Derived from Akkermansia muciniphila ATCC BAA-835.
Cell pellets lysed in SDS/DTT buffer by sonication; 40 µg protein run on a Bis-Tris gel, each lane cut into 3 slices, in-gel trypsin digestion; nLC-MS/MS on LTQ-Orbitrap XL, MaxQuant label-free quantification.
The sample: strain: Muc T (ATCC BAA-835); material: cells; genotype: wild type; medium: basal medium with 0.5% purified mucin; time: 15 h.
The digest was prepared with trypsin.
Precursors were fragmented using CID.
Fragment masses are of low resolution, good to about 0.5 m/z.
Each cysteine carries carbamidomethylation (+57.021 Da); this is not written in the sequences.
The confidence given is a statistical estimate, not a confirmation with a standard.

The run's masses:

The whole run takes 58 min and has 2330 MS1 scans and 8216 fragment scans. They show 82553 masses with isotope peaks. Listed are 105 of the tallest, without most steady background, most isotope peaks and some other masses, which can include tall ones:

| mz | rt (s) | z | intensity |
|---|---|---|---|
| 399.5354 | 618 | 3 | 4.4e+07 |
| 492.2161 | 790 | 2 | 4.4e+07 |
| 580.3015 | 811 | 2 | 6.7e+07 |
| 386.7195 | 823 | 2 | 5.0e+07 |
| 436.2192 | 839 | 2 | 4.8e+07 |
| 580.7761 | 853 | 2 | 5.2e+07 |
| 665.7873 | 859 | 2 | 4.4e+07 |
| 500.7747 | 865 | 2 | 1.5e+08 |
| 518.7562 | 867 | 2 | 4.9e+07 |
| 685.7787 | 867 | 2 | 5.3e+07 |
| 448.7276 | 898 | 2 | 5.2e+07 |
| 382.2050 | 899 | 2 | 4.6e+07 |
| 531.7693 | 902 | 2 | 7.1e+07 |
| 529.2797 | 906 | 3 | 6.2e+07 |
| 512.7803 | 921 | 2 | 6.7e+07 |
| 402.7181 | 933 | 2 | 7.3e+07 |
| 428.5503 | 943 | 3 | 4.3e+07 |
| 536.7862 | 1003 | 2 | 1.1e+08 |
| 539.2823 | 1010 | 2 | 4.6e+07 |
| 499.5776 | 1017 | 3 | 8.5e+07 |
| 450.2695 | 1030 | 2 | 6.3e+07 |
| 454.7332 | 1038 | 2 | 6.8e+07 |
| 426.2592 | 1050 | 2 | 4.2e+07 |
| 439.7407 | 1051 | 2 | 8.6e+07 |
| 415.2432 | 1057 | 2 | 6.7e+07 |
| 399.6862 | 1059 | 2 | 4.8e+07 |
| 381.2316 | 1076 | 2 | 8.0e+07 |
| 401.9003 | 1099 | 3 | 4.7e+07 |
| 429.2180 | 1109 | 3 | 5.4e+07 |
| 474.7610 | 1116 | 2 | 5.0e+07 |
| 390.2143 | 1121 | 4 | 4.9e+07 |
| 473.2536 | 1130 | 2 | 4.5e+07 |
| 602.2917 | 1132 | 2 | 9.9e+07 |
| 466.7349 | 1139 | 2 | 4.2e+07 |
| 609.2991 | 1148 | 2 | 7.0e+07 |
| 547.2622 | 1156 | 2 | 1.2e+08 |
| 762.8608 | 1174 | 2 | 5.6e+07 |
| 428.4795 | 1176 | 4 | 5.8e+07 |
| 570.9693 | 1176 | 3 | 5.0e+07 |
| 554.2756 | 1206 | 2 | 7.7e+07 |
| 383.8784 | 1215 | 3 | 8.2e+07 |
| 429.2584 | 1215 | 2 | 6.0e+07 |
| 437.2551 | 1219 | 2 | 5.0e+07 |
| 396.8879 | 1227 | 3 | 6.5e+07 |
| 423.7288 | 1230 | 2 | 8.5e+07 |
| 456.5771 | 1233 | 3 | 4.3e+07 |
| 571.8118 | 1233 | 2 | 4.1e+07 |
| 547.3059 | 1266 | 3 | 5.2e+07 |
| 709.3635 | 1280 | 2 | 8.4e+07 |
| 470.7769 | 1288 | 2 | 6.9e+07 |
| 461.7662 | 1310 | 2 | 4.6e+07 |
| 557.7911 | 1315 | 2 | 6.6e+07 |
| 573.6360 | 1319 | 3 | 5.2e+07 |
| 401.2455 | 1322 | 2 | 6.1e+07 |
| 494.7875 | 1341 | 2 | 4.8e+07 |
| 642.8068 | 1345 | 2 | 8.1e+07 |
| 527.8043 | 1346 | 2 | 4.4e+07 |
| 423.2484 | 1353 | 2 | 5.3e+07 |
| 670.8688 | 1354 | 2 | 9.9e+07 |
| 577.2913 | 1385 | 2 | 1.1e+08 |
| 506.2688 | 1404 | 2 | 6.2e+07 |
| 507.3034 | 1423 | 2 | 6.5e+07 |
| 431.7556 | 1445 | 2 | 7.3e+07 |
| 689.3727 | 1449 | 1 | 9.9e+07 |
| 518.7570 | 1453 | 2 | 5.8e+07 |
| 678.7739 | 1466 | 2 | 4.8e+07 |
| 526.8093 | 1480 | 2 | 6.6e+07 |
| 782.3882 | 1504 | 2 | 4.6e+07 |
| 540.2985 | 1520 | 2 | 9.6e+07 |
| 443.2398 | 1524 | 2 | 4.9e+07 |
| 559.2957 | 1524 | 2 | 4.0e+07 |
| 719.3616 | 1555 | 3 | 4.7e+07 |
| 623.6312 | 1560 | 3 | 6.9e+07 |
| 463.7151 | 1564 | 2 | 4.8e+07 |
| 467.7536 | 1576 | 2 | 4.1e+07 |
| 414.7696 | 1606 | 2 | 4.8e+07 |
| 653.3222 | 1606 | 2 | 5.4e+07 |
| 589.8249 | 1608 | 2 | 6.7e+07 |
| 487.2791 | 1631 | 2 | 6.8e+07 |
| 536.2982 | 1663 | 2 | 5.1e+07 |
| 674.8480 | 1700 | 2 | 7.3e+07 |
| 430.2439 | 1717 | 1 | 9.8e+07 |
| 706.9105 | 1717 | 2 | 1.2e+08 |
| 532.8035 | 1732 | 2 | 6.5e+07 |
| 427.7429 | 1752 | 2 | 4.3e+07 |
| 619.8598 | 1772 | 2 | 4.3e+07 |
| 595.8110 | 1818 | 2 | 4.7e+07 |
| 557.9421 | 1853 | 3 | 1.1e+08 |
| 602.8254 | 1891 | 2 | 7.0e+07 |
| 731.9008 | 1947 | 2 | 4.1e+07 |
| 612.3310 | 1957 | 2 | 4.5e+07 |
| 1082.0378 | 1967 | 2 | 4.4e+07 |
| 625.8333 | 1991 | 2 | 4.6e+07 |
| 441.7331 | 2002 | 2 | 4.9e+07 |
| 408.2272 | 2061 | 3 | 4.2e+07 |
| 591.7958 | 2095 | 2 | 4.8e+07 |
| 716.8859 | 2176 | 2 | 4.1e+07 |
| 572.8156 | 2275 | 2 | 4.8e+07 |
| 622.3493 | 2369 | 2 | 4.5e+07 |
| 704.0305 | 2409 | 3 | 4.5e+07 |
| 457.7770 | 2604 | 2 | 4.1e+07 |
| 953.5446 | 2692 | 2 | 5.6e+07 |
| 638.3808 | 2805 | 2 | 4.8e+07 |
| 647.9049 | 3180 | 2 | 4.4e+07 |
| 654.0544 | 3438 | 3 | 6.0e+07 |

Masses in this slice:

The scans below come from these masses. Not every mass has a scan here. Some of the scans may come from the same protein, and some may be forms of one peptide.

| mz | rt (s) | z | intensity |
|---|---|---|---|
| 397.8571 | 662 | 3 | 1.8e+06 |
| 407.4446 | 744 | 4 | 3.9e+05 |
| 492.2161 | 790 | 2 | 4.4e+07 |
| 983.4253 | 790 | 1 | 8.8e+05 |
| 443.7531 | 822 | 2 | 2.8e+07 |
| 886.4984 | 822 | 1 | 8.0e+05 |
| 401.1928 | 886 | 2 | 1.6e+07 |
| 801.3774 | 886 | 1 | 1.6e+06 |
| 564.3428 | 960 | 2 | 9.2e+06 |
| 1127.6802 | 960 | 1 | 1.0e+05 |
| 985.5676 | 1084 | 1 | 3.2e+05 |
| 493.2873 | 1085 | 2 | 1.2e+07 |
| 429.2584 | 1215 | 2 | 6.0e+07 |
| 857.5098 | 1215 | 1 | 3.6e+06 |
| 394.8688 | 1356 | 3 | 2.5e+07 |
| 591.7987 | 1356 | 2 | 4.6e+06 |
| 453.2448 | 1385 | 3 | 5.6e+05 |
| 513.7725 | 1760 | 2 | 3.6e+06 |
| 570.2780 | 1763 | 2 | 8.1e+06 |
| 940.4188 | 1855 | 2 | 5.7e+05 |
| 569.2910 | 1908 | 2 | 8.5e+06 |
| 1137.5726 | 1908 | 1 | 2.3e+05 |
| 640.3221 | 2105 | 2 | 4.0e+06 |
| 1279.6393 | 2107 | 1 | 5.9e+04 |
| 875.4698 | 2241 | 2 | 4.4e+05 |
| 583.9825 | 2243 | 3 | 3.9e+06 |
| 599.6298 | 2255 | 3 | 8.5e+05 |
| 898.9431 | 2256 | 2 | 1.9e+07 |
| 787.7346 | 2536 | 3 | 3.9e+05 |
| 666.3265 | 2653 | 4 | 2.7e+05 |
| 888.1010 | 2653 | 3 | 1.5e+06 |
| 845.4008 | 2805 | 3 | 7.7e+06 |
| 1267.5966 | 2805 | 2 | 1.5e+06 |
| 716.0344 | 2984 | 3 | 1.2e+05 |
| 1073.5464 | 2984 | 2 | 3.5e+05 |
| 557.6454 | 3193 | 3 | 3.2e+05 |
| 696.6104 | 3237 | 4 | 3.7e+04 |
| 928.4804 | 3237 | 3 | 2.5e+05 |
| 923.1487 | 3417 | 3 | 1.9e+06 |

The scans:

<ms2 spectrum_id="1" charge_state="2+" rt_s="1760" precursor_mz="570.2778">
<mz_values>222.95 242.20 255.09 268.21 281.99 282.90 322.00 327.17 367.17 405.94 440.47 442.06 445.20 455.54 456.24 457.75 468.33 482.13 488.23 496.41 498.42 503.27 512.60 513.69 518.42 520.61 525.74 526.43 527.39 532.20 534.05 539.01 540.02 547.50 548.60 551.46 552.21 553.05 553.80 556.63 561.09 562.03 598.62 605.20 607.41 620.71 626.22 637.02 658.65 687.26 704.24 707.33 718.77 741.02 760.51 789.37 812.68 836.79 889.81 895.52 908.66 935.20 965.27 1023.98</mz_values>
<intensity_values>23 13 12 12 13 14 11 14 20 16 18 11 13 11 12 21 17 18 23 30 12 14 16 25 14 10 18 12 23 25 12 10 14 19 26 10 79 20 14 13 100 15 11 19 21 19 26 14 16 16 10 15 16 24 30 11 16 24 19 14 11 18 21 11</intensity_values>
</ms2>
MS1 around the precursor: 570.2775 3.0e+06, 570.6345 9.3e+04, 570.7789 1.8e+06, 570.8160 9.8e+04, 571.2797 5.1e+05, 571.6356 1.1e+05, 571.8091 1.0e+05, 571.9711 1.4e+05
Peak assignments: 503.27 is y4, 561.09 is precursor-H2O^2, 760.51 is y6
Suggested sequence: SYEWATNLR (prob. 95%)

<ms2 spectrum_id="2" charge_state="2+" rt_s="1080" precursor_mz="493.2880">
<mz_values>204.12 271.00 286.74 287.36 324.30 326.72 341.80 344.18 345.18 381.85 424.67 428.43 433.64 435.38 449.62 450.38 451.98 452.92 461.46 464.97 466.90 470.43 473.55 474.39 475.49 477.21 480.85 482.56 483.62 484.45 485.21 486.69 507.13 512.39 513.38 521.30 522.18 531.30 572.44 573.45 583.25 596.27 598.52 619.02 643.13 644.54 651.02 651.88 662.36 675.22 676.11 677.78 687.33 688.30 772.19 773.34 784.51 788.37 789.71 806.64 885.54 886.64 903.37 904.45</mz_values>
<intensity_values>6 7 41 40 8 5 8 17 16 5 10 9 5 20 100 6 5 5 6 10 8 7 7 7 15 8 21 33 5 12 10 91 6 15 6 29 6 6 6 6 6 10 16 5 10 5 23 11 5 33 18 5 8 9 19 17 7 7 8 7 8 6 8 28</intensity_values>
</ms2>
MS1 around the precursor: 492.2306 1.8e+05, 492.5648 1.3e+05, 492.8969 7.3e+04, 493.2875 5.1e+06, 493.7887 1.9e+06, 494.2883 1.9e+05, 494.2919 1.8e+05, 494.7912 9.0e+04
Peak assignments: 204.12 is y2, 324.30 is b3-H2O, 484.45 is precursor-H2O^2, 531.30 is y5, 583.25 is b5
Suggested sequence: VLELQAQGK (prob. 90%)

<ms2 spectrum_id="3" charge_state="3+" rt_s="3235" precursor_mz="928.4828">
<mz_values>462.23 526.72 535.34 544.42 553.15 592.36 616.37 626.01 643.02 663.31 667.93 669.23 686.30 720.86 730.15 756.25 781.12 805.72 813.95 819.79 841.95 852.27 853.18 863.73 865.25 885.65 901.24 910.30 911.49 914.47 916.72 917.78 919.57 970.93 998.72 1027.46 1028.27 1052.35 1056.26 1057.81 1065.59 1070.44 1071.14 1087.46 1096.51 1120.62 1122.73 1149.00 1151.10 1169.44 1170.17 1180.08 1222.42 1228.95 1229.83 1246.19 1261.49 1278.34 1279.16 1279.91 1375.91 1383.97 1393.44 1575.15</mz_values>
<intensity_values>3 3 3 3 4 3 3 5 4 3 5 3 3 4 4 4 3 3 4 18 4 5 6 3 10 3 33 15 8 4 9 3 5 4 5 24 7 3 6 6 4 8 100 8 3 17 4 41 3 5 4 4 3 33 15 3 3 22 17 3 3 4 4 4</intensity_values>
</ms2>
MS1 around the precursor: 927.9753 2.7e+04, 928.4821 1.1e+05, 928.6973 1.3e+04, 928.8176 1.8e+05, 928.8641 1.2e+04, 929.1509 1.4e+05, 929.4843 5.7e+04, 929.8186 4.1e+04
Peak assignments: 535.34 is y4, 544.42 is b5, 592.36 is y5, 819.79 is y15^2 or y24^3, 863.73 is y16^2, 1027.46 is y20^2, 1071.14 is y21^2, 1120.62 is y22^2, 1149.00 is y23^2, 1228.95 is y24^2, 1278.34 is y25^2
Suggested sequence: QVVCGVSGGVDSTVLAVLLHEAGVNM[Oxidation]R (prob. 99%)

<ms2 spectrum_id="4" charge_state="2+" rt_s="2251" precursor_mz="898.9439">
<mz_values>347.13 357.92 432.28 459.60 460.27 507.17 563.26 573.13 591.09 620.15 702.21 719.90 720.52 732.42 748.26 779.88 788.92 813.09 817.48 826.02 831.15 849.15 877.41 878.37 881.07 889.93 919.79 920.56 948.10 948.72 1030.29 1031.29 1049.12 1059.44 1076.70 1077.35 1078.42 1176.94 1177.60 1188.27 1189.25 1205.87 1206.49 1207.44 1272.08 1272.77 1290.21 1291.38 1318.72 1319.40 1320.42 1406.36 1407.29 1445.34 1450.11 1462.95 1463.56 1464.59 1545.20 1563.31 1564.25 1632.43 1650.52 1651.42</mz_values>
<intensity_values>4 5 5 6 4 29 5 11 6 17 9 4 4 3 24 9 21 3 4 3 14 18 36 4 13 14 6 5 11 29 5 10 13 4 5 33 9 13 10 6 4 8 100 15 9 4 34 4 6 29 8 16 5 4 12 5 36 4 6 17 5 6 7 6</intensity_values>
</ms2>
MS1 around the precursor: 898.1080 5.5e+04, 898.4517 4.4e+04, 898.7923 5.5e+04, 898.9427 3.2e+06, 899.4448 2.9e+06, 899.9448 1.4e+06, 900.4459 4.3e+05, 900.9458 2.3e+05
Peak assignments: 347.13 is y3, 507.17 is y4, 563.26 is a6, 573.13 is b6-H2O, 591.09 is b6, 620.15 is y5, 702.21 is b7-H2O, 732.42 is y13^2, 748.26 is y6, 779.88 is y14-H2O^2, 788.92 is y14^2, 817.48 is y15^2, 831.15 is b8-H2O, 849.15 is b8, 877.41 is y7, 878.37 is y7+i, 889.93 is precursor-H2O^2, 948.10 is y8, 1031.29 is b10-H2O, 1049.12 is b10, 1059.44 is y9-H2O, 1077.35 is y9, 1078.42 is y9+i, 1177.60 is b11, 1188.27 is y10-H2O, 1189.25 is y10-H2O+i, 1206.49 is y10, 1207.44 is y10+i, 1290.21 is b12, 1291.38 is b12+i, 1319.40 is y11, 1320.42 is y11+i, 1406.36 is y12, 1407.29 is y12+i, 1463.56 is y13, 1464.59 is y13+i, 1650.52 is b15, 1651.42 is b15+i
Suggested sequence: YGIGSIEEAEQLCLSK (prob. 99%)

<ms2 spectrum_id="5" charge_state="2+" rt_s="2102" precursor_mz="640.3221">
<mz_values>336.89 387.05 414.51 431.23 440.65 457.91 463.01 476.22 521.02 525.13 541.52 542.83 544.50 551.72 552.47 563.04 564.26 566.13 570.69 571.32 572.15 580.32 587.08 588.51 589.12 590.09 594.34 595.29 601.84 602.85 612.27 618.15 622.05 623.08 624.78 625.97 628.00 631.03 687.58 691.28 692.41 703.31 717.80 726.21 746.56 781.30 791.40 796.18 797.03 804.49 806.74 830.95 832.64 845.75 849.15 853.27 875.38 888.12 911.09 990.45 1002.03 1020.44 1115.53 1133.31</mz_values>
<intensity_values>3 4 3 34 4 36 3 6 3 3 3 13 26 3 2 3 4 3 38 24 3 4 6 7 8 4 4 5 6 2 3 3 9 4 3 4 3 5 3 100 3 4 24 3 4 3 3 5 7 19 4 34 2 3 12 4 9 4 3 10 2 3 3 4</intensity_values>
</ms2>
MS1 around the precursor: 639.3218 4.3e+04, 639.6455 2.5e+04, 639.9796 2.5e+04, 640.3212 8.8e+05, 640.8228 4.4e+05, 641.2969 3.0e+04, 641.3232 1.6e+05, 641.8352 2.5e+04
Peak assignments: 387.05 is b3-H2O, 431.23 is y4, 457.91 is b4-H2O, 476.22 is b4, 544.50 is y5, 571.32 is b5-H2O, 572.15 is b5-H2O+i, 589.12 is b5, 590.09 is b5+i, 691.28 is y6, 692.41 is y6+i, 804.49 is y7, 849.15 is b7, 875.38 is y8, 990.45 is y9, 1020.44 is b9, 1115.53 is b10-H2O
Suggested sequence: ECDAIFIGNLK (prob. 99%)

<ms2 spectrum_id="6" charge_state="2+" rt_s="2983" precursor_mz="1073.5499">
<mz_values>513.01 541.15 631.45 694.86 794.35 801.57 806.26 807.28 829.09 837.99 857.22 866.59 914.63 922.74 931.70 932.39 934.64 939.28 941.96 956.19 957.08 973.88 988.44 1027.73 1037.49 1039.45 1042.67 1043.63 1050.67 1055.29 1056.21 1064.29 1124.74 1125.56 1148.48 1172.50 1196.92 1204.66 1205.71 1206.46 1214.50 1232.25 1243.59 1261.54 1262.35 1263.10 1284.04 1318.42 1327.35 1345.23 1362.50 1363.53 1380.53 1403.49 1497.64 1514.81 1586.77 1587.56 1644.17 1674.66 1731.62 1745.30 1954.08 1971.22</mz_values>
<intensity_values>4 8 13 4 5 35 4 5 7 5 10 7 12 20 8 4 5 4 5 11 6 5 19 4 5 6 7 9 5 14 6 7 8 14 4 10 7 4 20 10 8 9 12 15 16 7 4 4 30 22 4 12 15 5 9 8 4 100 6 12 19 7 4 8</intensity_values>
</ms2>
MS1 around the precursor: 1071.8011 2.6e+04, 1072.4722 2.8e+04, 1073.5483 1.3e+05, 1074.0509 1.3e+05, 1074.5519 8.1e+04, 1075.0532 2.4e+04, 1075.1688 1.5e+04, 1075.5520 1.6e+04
Peak assignments: 541.15 is b6-H2O, 631.45 is y5, 794.35 is y14^2, 801.57 is y7, 837.99 is y15^2, 866.59 is y16^2, 914.63 is y8, 956.19 is b10-H2O, 957.08 is b10-H2O+i, 988.44 is y18^2, 1043.63 is y9, 1172.50 is y10, 1214.50 is b12-H2O, 1232.25 is b12, 1243.59 is y11, 1327.35 is b13-H2O, 1403.49 is y12, 1497.64 is b15-H2O, 1587.56 is y14, 1674.66 is y15, 1731.62 is y16
Suggested sequence: LGLMGSPSCAEEIGLETIIR (prob. 99%)

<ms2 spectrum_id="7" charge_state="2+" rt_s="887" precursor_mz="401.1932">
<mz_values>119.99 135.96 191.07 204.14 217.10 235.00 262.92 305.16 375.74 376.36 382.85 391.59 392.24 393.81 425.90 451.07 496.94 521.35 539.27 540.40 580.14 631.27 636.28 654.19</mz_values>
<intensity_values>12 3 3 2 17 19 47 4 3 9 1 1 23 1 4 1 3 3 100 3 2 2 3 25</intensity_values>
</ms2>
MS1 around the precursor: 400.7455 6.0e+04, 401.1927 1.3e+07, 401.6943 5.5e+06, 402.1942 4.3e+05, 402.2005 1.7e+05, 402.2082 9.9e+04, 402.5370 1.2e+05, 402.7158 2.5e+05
Peak assignments: 135.96 is immonium Y, 204.14 is y2, 235.00 is a2, 262.92 is b2, 305.16 is y3, 376.36 is y4, 392.24 is precursor-H2O^2, 425.90 is b3, 496.94 is b4, 521.35 is y5-H2O, 539.27 is y5, 540.40 is y5+i, 580.14 is b5-H2O, 636.28 is y6-H2O, 654.19 is y6
Suggested sequence: FDYATGK (prob. 99%)

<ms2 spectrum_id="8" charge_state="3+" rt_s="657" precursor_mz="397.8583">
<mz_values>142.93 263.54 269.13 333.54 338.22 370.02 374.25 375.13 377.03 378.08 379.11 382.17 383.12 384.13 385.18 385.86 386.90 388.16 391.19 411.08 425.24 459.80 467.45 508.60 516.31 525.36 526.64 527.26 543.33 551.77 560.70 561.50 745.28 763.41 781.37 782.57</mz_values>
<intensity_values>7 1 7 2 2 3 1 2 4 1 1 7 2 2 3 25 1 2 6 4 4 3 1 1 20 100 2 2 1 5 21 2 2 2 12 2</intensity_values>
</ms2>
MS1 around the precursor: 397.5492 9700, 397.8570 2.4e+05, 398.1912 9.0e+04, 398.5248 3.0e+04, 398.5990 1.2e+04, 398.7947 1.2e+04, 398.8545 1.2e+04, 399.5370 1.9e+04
Peak assignments: 142.93 is b2, 382.17 is y7-H2O^2, 391.19 is y7^2, 411.08 is b4, 425.24 is y3, 459.80 is y8^2, 516.31 is y9-H2O^2, 525.36 is y9^2, 551.77 is y10-H2O^2, 560.70 is y10^2, 781.37 is y7, 782.57 is y7+i
Suggested sequence: AAMHPGTTSYR (prob. 99%)

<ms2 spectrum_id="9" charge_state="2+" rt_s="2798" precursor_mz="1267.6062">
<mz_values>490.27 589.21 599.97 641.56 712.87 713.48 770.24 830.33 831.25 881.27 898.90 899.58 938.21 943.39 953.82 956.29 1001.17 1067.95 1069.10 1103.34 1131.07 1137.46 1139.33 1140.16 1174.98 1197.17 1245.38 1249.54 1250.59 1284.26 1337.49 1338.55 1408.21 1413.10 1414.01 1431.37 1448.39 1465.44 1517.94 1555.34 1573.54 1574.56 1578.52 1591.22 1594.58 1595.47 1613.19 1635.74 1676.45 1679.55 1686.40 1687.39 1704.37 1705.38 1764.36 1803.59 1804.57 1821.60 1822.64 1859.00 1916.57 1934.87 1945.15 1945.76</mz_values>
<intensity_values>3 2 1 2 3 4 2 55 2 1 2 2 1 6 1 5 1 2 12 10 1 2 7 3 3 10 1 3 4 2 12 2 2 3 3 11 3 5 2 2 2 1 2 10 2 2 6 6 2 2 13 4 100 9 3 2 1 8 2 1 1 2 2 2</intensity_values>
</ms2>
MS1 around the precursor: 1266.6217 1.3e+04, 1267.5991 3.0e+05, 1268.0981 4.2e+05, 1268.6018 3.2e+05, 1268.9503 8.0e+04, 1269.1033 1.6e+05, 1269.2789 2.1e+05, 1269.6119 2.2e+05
Peak assignments: 490.27 is y4, 830.33 is y8, 831.25 is y8+i, 943.39 is y9, 956.29 is b11, 1069.10 is b12, 1103.34 is y10, 1197.17 is b13, 1250.59 is y11, 1284.26 is b14, 1337.49 is y12, 1338.55 is y12+i, 1431.37 is b15, 1448.39 is y13-NH3, 1465.44 is y13, 1578.52 is y14, 1591.22 is b16, 1635.74 is y15, 1686.40 is b17-H2O, 1687.39 is b17-H2O+i, 1704.37 is b17, 1705.38 is b17+i, 1821.60 is y17, 1822.64 is y17+i, 1945.76 is b20
Suggested sequence: AADAAEAIGEGLQSFCIPGSVADER (prob. 90%)

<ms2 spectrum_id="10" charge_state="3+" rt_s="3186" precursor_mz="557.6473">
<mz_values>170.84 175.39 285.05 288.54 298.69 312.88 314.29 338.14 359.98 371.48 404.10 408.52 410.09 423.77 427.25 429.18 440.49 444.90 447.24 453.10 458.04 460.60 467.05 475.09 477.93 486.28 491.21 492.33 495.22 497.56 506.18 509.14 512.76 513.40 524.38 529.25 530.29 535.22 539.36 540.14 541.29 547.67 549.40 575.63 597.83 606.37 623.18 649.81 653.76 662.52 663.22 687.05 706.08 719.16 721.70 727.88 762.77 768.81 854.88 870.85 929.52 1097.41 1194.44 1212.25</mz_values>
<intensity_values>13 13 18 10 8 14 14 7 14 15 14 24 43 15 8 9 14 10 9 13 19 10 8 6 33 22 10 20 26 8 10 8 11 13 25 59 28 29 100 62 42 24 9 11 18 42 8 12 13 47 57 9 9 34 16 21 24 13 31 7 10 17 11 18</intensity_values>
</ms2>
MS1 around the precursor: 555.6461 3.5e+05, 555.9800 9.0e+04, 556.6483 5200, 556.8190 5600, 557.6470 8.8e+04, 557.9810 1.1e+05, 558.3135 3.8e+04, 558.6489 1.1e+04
Peak assignments: none made
Suggested sequence: unidentified

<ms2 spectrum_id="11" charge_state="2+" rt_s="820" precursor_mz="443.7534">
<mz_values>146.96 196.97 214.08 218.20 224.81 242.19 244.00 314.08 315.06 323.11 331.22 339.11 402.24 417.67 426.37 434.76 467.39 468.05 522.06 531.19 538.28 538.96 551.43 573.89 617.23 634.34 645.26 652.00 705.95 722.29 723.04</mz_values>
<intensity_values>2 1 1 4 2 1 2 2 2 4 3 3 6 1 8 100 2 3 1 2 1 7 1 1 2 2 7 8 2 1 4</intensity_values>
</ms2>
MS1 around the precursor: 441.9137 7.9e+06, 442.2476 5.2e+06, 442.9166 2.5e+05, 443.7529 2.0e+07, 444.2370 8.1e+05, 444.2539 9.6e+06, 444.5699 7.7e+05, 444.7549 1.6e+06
Peak assignments: 146.96 is y1, 218.20 is y2, 323.11 is y6^2, 331.22 is y3, 339.11 is b3-NH3, 402.24 is y4, 434.76 is precursor-H2O^2, 468.05 is b4-NH3, 645.26 is y6
Suggested sequence: QINEALAK (prob. 99%)

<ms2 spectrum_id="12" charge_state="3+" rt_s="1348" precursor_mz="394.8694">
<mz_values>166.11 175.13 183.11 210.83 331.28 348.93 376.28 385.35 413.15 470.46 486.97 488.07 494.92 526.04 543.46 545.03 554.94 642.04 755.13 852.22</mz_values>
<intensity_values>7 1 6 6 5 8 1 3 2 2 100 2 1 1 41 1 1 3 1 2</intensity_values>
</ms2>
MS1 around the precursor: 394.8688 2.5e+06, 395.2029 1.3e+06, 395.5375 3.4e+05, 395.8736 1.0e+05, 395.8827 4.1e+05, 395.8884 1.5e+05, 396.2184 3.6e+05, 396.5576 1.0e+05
Peak assignments: 166.11 is y2^2, 183.11 is a2, 210.83 is b2, 331.28 is y2, 348.93 is y5^2, 413.15 is y6^2, 486.97 is y7^2 or b4, 543.46 is y8^2, 852.22 is b7
Suggested sequence: PLFESYDRR (prob. 99%)

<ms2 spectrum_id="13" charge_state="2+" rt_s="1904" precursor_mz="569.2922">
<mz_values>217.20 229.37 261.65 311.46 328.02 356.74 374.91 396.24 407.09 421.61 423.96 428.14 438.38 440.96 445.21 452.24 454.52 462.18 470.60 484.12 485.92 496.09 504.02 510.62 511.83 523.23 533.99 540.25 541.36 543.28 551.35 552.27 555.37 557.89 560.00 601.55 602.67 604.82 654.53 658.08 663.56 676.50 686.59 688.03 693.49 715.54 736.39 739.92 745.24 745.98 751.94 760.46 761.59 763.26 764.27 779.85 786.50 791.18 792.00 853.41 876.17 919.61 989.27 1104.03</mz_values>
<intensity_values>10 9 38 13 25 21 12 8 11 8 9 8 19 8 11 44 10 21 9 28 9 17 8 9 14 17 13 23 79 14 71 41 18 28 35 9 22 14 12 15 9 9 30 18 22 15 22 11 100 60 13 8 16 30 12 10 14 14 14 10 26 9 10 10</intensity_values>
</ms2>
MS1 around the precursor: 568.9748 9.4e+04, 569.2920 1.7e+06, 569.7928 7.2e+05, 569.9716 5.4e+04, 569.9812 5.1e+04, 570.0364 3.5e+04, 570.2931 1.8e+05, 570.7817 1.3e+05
Peak assignments: 374.91 is b3, 428.14 is y4-NH3, 445.21 is y4, 462.18 is b4, 560.00 is precursor-H2O^2, 763.26 is y7, 876.17 is y8
Suggested sequence: NFLSCAANLK (prob. 98%)

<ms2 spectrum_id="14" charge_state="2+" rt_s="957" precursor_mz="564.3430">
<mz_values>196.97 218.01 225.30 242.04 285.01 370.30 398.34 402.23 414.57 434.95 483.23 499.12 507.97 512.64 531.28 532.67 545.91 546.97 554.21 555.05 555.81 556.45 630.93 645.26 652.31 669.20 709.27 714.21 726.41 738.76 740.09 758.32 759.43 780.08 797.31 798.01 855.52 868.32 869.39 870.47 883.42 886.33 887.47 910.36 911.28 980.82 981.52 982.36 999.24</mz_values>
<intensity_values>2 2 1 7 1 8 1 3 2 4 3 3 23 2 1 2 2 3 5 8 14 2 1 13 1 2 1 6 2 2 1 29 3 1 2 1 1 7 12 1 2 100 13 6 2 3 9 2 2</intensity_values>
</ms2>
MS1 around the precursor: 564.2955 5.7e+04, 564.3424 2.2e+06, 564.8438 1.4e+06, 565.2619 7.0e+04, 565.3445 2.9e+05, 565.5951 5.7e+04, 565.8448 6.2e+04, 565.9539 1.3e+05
Peak assignments: 242.04 is b2, 370.30 is b3, 402.23 is y4, 483.23 is b4, 507.97 is y9^2, 645.26 is y6, 726.41 is b6, 758.32 is y7, 759.43 is y7+i, 797.31 is b7, 868.32 is y8-H2O, 869.39 is y8-NH3, 870.47 is y8-NH3+i, 886.33 is y8, 887.47 is y8+i, 910.36 is b8, 911.28 is b8+i, 981.52 is b9, 982.36 is b9+i
Suggested sequence: IKQINEALAK (prob. 99%)

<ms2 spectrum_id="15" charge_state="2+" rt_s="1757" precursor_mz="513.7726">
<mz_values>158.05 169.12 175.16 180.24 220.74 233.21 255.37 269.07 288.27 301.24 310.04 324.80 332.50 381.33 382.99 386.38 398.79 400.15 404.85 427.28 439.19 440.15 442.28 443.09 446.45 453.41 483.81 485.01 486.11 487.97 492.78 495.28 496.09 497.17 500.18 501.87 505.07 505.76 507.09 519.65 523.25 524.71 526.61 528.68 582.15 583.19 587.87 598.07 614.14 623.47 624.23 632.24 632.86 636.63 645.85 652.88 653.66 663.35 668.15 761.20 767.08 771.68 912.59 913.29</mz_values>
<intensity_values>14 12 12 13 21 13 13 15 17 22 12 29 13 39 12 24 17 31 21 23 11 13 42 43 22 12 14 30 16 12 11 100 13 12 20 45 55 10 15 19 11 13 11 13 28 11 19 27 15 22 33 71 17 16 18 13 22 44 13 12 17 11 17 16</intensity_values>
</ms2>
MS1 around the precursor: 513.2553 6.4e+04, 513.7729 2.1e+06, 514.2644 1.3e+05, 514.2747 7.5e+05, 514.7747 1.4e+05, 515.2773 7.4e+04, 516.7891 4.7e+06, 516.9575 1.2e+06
Peak assignments: none made
Suggested sequence: unassigned

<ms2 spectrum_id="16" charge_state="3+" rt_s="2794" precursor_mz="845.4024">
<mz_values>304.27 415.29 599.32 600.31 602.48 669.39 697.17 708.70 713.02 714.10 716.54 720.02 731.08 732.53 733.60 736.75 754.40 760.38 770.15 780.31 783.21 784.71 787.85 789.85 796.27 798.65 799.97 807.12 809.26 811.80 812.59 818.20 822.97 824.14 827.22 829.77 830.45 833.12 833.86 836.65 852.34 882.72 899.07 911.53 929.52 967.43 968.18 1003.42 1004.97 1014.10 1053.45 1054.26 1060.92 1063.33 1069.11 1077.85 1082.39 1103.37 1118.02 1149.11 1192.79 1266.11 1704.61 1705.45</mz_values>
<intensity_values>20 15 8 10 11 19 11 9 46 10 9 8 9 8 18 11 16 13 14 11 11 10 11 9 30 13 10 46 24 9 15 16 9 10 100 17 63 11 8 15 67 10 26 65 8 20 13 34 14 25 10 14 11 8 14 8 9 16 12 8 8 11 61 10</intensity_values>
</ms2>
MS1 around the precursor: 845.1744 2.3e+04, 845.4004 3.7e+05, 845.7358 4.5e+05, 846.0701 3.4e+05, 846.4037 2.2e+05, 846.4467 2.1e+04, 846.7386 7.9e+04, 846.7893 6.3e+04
Same neutral mass as scan 9, at another charge and at about the same time. Shared peaks include that scan's b17, y8 and y10.
Peak assignments: 599.32 is b13^2, 600.31 is b7, 669.39 is y12^2, 713.02 is b8, 714.10 is b8+i, 716.54 is b15^2, 733.60 is y13^2, 770.15 is b9, 789.85 is y14^2, 796.27 is b16^2, 809.26 is y15-H2O^2, 818.20 is y15^2, 830.45 is y8, 882.72 is y16^2, 899.07 is b10, 911.53 is y17^2, 968.18 is y18^2, 1003.42 is y19^2, 1014.10 is b21-H2O^2, 1103.37 is y10, 1704.61 is b17, 1705.45 is b17+i
Suggested sequence: AADAAEAIGEGLQSFCIPGSVADER (prob. 99%)

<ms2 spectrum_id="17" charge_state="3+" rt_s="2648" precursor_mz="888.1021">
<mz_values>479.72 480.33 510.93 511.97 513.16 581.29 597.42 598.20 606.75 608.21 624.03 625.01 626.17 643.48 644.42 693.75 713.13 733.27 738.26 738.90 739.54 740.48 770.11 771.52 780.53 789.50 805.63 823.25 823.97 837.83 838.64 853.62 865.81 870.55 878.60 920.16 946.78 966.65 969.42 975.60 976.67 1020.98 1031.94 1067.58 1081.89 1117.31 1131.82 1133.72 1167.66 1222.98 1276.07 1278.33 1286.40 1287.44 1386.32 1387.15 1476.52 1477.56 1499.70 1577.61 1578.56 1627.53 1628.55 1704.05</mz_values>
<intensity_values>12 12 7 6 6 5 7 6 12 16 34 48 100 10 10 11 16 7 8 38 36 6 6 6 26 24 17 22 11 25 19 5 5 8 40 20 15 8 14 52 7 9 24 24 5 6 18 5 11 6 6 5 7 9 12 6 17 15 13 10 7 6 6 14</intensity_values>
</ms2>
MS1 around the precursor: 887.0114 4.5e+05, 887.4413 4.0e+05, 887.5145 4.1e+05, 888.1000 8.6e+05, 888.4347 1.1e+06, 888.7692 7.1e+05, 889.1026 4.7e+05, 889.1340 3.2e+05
Relative to scan 16, this peptide measures about 128.10 Da heavier. The peaks in common include that scan's b8. Moved by the same mass, divided by the ion's charge: scan 16's y12^2 to 733.27 (y13^2 here), y16^2 to 946.78 (y17^2 here), y17^2 to 975.60 (y18^2 here), y18^2 to 1031.94 (y19^2 here), y19^2 to 1067.58 (y20^2 here).
Peak assignments: 479.72 is y9^2, 713.13 is b8, 733.27 is y13^2, 946.78 is y17^2, 966.65 is y18-H2O^2, 975.60 is y18^2, 1031.94 is y19^2, 1067.58 is y20^2, 1131.82 is y21^2, 1167.66 is y22^2
Suggested sequence: AADAAEAIGEGLQSFCIPGSVADERK (prob. 90%)

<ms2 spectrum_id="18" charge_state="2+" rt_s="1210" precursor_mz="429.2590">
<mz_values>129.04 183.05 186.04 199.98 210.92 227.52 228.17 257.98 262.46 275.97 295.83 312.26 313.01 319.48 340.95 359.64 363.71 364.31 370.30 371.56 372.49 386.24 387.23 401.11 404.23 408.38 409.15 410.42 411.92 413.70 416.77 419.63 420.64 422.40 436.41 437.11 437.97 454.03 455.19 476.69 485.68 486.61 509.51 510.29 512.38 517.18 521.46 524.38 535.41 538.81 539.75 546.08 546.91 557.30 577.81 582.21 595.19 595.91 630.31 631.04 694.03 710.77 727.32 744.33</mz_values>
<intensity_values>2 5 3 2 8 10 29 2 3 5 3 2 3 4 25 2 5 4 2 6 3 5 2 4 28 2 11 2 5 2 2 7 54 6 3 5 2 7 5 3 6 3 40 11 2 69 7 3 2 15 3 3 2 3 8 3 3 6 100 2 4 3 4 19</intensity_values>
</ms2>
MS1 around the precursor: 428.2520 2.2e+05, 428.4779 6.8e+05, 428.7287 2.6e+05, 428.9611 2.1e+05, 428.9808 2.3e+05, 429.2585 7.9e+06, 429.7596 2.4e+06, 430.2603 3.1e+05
Peak assignments: 129.04 is y1-H2O, 199.98 is a2, 210.92 is b2-NH3, 228.17 is b2, 275.97 is y2, 340.95 is b3, 404.23 is y3, 420.64 is precursor-H2O^2, 437.11 is b4-NH3, 517.18 is y4, 582.21 is b5, 630.31 is y5, 727.32 is y6-NH3, 744.33 is y6
Suggested sequence: LNIIQEK (prob. 99%)

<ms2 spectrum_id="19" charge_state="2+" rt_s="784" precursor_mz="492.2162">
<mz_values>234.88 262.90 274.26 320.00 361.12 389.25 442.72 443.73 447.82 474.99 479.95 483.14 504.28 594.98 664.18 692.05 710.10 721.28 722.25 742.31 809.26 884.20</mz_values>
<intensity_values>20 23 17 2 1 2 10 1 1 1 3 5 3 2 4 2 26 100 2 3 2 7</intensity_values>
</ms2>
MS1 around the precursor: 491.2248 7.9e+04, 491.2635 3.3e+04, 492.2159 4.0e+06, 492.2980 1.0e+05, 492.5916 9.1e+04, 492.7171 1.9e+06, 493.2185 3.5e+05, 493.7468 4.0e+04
Peak assignments: 234.88 is a2, 262.90 is b2, 274.26 is y2, 320.00 is b3, 389.25 is y3, 442.72 is y7^2, 479.95 is b4, 483.14 is precursor-H2O^2, 504.28 is y4, 664.18 is y5, 692.05 is b6-H2O, 710.10 is b6, 721.28 is y6, 722.25 is y6+i, 809.26 is b7, 884.20 is y7
Suggested sequence: VYGCDDVR (prob. 99%)

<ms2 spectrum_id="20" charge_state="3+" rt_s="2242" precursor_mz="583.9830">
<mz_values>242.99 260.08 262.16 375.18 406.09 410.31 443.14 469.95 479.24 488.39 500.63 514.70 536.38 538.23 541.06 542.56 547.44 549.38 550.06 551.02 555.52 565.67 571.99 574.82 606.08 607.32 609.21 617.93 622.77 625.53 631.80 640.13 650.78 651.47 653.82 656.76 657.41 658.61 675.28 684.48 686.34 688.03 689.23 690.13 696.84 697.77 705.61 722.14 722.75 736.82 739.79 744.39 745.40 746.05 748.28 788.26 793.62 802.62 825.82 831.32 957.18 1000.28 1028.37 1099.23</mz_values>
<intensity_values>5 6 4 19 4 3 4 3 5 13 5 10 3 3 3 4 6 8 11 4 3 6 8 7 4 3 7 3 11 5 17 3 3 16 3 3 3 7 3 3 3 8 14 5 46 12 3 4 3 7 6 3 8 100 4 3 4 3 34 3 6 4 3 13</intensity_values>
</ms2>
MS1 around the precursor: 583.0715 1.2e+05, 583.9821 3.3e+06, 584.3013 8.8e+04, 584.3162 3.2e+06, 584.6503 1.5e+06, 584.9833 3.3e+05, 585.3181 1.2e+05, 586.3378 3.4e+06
Peak assignments: 260.08 is b2, 262.16 is y2, 375.18 is y3, 479.24 is b9^2, 488.39 is y4, 514.70 is b10^2, 547.44 is y10^2, 550.06 is b11^2, 622.77 is b12-H2O^2, 631.80 is b12^2, 651.47 is y5, 657.41 is b6, 689.23 is y13^2, 746.05 is y14^2, 825.82 is y15^2, 1028.37 is b10, 1099.23 is b11
Suggested sequence: VCLNGLGKDAAYIISR (prob. 99%)

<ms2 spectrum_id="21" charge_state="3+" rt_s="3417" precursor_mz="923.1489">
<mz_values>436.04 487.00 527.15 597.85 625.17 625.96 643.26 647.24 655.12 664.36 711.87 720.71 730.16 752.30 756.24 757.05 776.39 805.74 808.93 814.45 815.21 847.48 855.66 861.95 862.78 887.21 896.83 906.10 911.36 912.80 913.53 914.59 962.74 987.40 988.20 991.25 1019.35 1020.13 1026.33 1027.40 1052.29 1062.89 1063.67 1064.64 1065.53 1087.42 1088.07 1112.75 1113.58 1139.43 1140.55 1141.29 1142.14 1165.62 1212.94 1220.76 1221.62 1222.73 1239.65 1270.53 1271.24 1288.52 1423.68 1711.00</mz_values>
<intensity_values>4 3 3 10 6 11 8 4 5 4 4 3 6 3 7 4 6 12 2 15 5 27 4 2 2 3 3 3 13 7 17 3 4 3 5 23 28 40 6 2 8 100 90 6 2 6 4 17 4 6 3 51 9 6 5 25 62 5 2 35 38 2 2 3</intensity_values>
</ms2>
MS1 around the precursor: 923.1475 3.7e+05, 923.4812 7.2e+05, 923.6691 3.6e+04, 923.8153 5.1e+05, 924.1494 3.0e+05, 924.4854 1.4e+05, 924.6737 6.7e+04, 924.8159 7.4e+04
Compared with scan 3, this peptide measures about 16.00 Da lighter. Shifted by that mass, divided by the ion's charge: that scan's y16^2 to 855.66, y20^2 to 1019.35, y21^2 to 1062.89, y22^2 to 1112.75, y23^2 to 1141.29.
Peak assignments: 487.00 is b4, 527.15 is b5-NH3, 625.17 is b6-H2O, 643.26 is b6, 647.24 is y6, 664.36 is b14-H2O^2, 711.87 is y13^2, 776.39 is y7, 805.74 is b17-H2O^2, 814.45 is y24^3, 847.48 is y25^3, 855.66 is y16^2, 913.53 is y8, 914.59 is y8+i, 962.74 is y18^2, 991.25 is y19^2, 1019.35 is y20^2, 1026.33 is y9, 1027.40 is y9+i, 1062.89 is y21^2, 1112.75 is y22^2, 1139.43 is y10, 1140.55 is y10+i, 1141.29 is y23^2, 1220.76 is y11-H2O or y24^2, 1270.53 is y25^2
Suggested sequence: QVVCGVSGGVDSTVLAVLLHEAGVNMR (prob. 99%)

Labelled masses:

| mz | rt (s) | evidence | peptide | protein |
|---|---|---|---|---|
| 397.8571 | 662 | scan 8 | AAMHPGTTSYR | Dihydroorotase, multifunctional complex type (B2ULR2) |
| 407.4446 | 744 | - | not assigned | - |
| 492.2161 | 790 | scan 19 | VYGCDDVR | GGGtGRT protein (B2UNK1) |
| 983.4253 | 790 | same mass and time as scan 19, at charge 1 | VYGCDDVR | GGGtGRT protein (B2UNK1) |
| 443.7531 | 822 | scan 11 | QINEALAK | GGGtGRT protein (B2UNK1) |
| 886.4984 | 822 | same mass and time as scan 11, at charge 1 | QINEALAK | GGGtGRT protein (B2UNK1) |
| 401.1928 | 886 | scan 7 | FDYATGK | GGGtGRT protein (B2UNK1) |
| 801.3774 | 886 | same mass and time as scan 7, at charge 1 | FDYATGK | GGGtGRT protein (B2UNK1) |
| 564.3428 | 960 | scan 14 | IKQINEALAK | GGGtGRT protein (B2UNK1) |
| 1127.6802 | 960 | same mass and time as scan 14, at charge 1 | IKQINEALAK | GGGtGRT protein (B2UNK1) |
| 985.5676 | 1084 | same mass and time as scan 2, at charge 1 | VLELQAQGK | GMP synthase (glutamine-hydrolyzing) (B2UQ39) |
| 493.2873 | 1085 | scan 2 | VLELQAQGK | GMP synthase (glutamine-hydrolyzing) (B2UQ39) |
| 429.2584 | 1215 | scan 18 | LNIIQEK | GGGtGRT protein (B2UNK1) |
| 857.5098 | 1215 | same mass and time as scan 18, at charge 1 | LNIIQEK | GGGtGRT protein (B2UNK1) |
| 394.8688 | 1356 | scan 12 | PLFESYDRR | GGGtGRT protein (B2UNK1) |
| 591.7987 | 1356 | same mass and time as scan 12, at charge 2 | PLFESYDRR | GGGtGRT protein (B2UNK1) |
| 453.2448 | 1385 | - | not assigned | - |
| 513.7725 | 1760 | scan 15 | not assigned | - |
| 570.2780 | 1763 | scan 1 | SYEWATNLR | GMP synthase (glutamine-hydrolyzing) (B2UQ39) |
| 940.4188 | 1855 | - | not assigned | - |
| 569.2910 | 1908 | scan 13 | NFLSCAANLK | GMP synthase (glutamine-hydrolyzing) (B2UQ39) |
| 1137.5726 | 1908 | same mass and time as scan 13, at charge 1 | NFLSCAANLK | GMP synthase (glutamine-hydrolyzing) (B2UQ39) |
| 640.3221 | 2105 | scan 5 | ECDAIFIGNLK | GMP synthase (glutamine-hydrolyzing) (B2UQ39) |
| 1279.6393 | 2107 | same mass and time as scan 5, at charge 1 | ECDAIFIGNLK | GMP synthase (glutamine-hydrolyzing) (B2UQ39) |
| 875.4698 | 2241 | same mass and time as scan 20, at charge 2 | VCLNGLGKDAAYIISR | GGGtGRT protein (B2UNK1) |
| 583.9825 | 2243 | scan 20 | VCLNGLGKDAAYIISR | GGGtGRT protein (B2UNK1) |
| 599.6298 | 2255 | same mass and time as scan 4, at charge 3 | YGIGSIEEAEQLCLSK | GGGtGRT protein (B2UNK1) |
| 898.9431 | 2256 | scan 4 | YGIGSIEEAEQLCLSK | GGGtGRT protein (B2UNK1) |
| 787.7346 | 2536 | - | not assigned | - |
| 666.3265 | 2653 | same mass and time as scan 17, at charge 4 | AADAAEAIGEGLQSFCIPGSVADERK | GGGtGRT protein (B2UNK1) |
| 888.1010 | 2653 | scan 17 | AADAAEAIGEGLQSFCIPGSVADERK | GGGtGRT protein (B2UNK1) |
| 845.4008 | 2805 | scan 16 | AADAAEAIGEGLQSFCIPGSVADER | GGGtGRT protein (B2UNK1) |
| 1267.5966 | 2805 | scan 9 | AADAAEAIGEGLQSFCIPGSVADER | GGGtGRT protein (B2UNK1) |
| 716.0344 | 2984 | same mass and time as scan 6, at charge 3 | LGLMGSPSCAEEIGLETIIR | Dihydroorotase, multifunctional complex type (B2ULR2) |
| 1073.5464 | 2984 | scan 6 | LGLMGSPSCAEEIGLETIIR | Dihydroorotase, multifunctional complex type (B2ULR2) |
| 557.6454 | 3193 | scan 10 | not assigned | - |
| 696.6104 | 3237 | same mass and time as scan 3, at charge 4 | QVVCGVSGGVDSTVLAVLLHEAGVNM[Oxidation]R | GMP synthase (glutamine-hydrolyzing) (B2UQ39) |
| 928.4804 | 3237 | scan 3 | QVVCGVSGGVDSTVLAVLLHEAGVNM[Oxidation]R | GMP synthase (glutamine-hydrolyzing) (B2UQ39) |
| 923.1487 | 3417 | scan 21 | QVVCGVSGGVDSTVLAVLLHEAGVNMR | GMP synthase (glutamine-hydrolyzing) (B2UQ39) |

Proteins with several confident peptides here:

- Scans 1, 2, 3, 5, 13 and 21: 5 peptides of GMP synthase (glutamine-hydrolyzing) (Amuc_0738, B2UQ39). These scans cover residues 182-191, 214-240, 345-353, 408-418 and 447-455 of its 507 residues.
- Scans 4, 7, 9, 11, 12, 14, 16, 17, 18, 19 and 20: 10 peptides of GGGtGRT protein (Amuc_1903, B2UNK1). These scans cover residues 2-36, 74-99, 151-166, 177-190 and 202-209 of its 335 residues.
- Scans 6 and 8: 2 peptides of Dihydroorotase, multifunctional complex type (Amuc_0111, B2ULR2). These scans cover residues 190-220 of its 424 residues.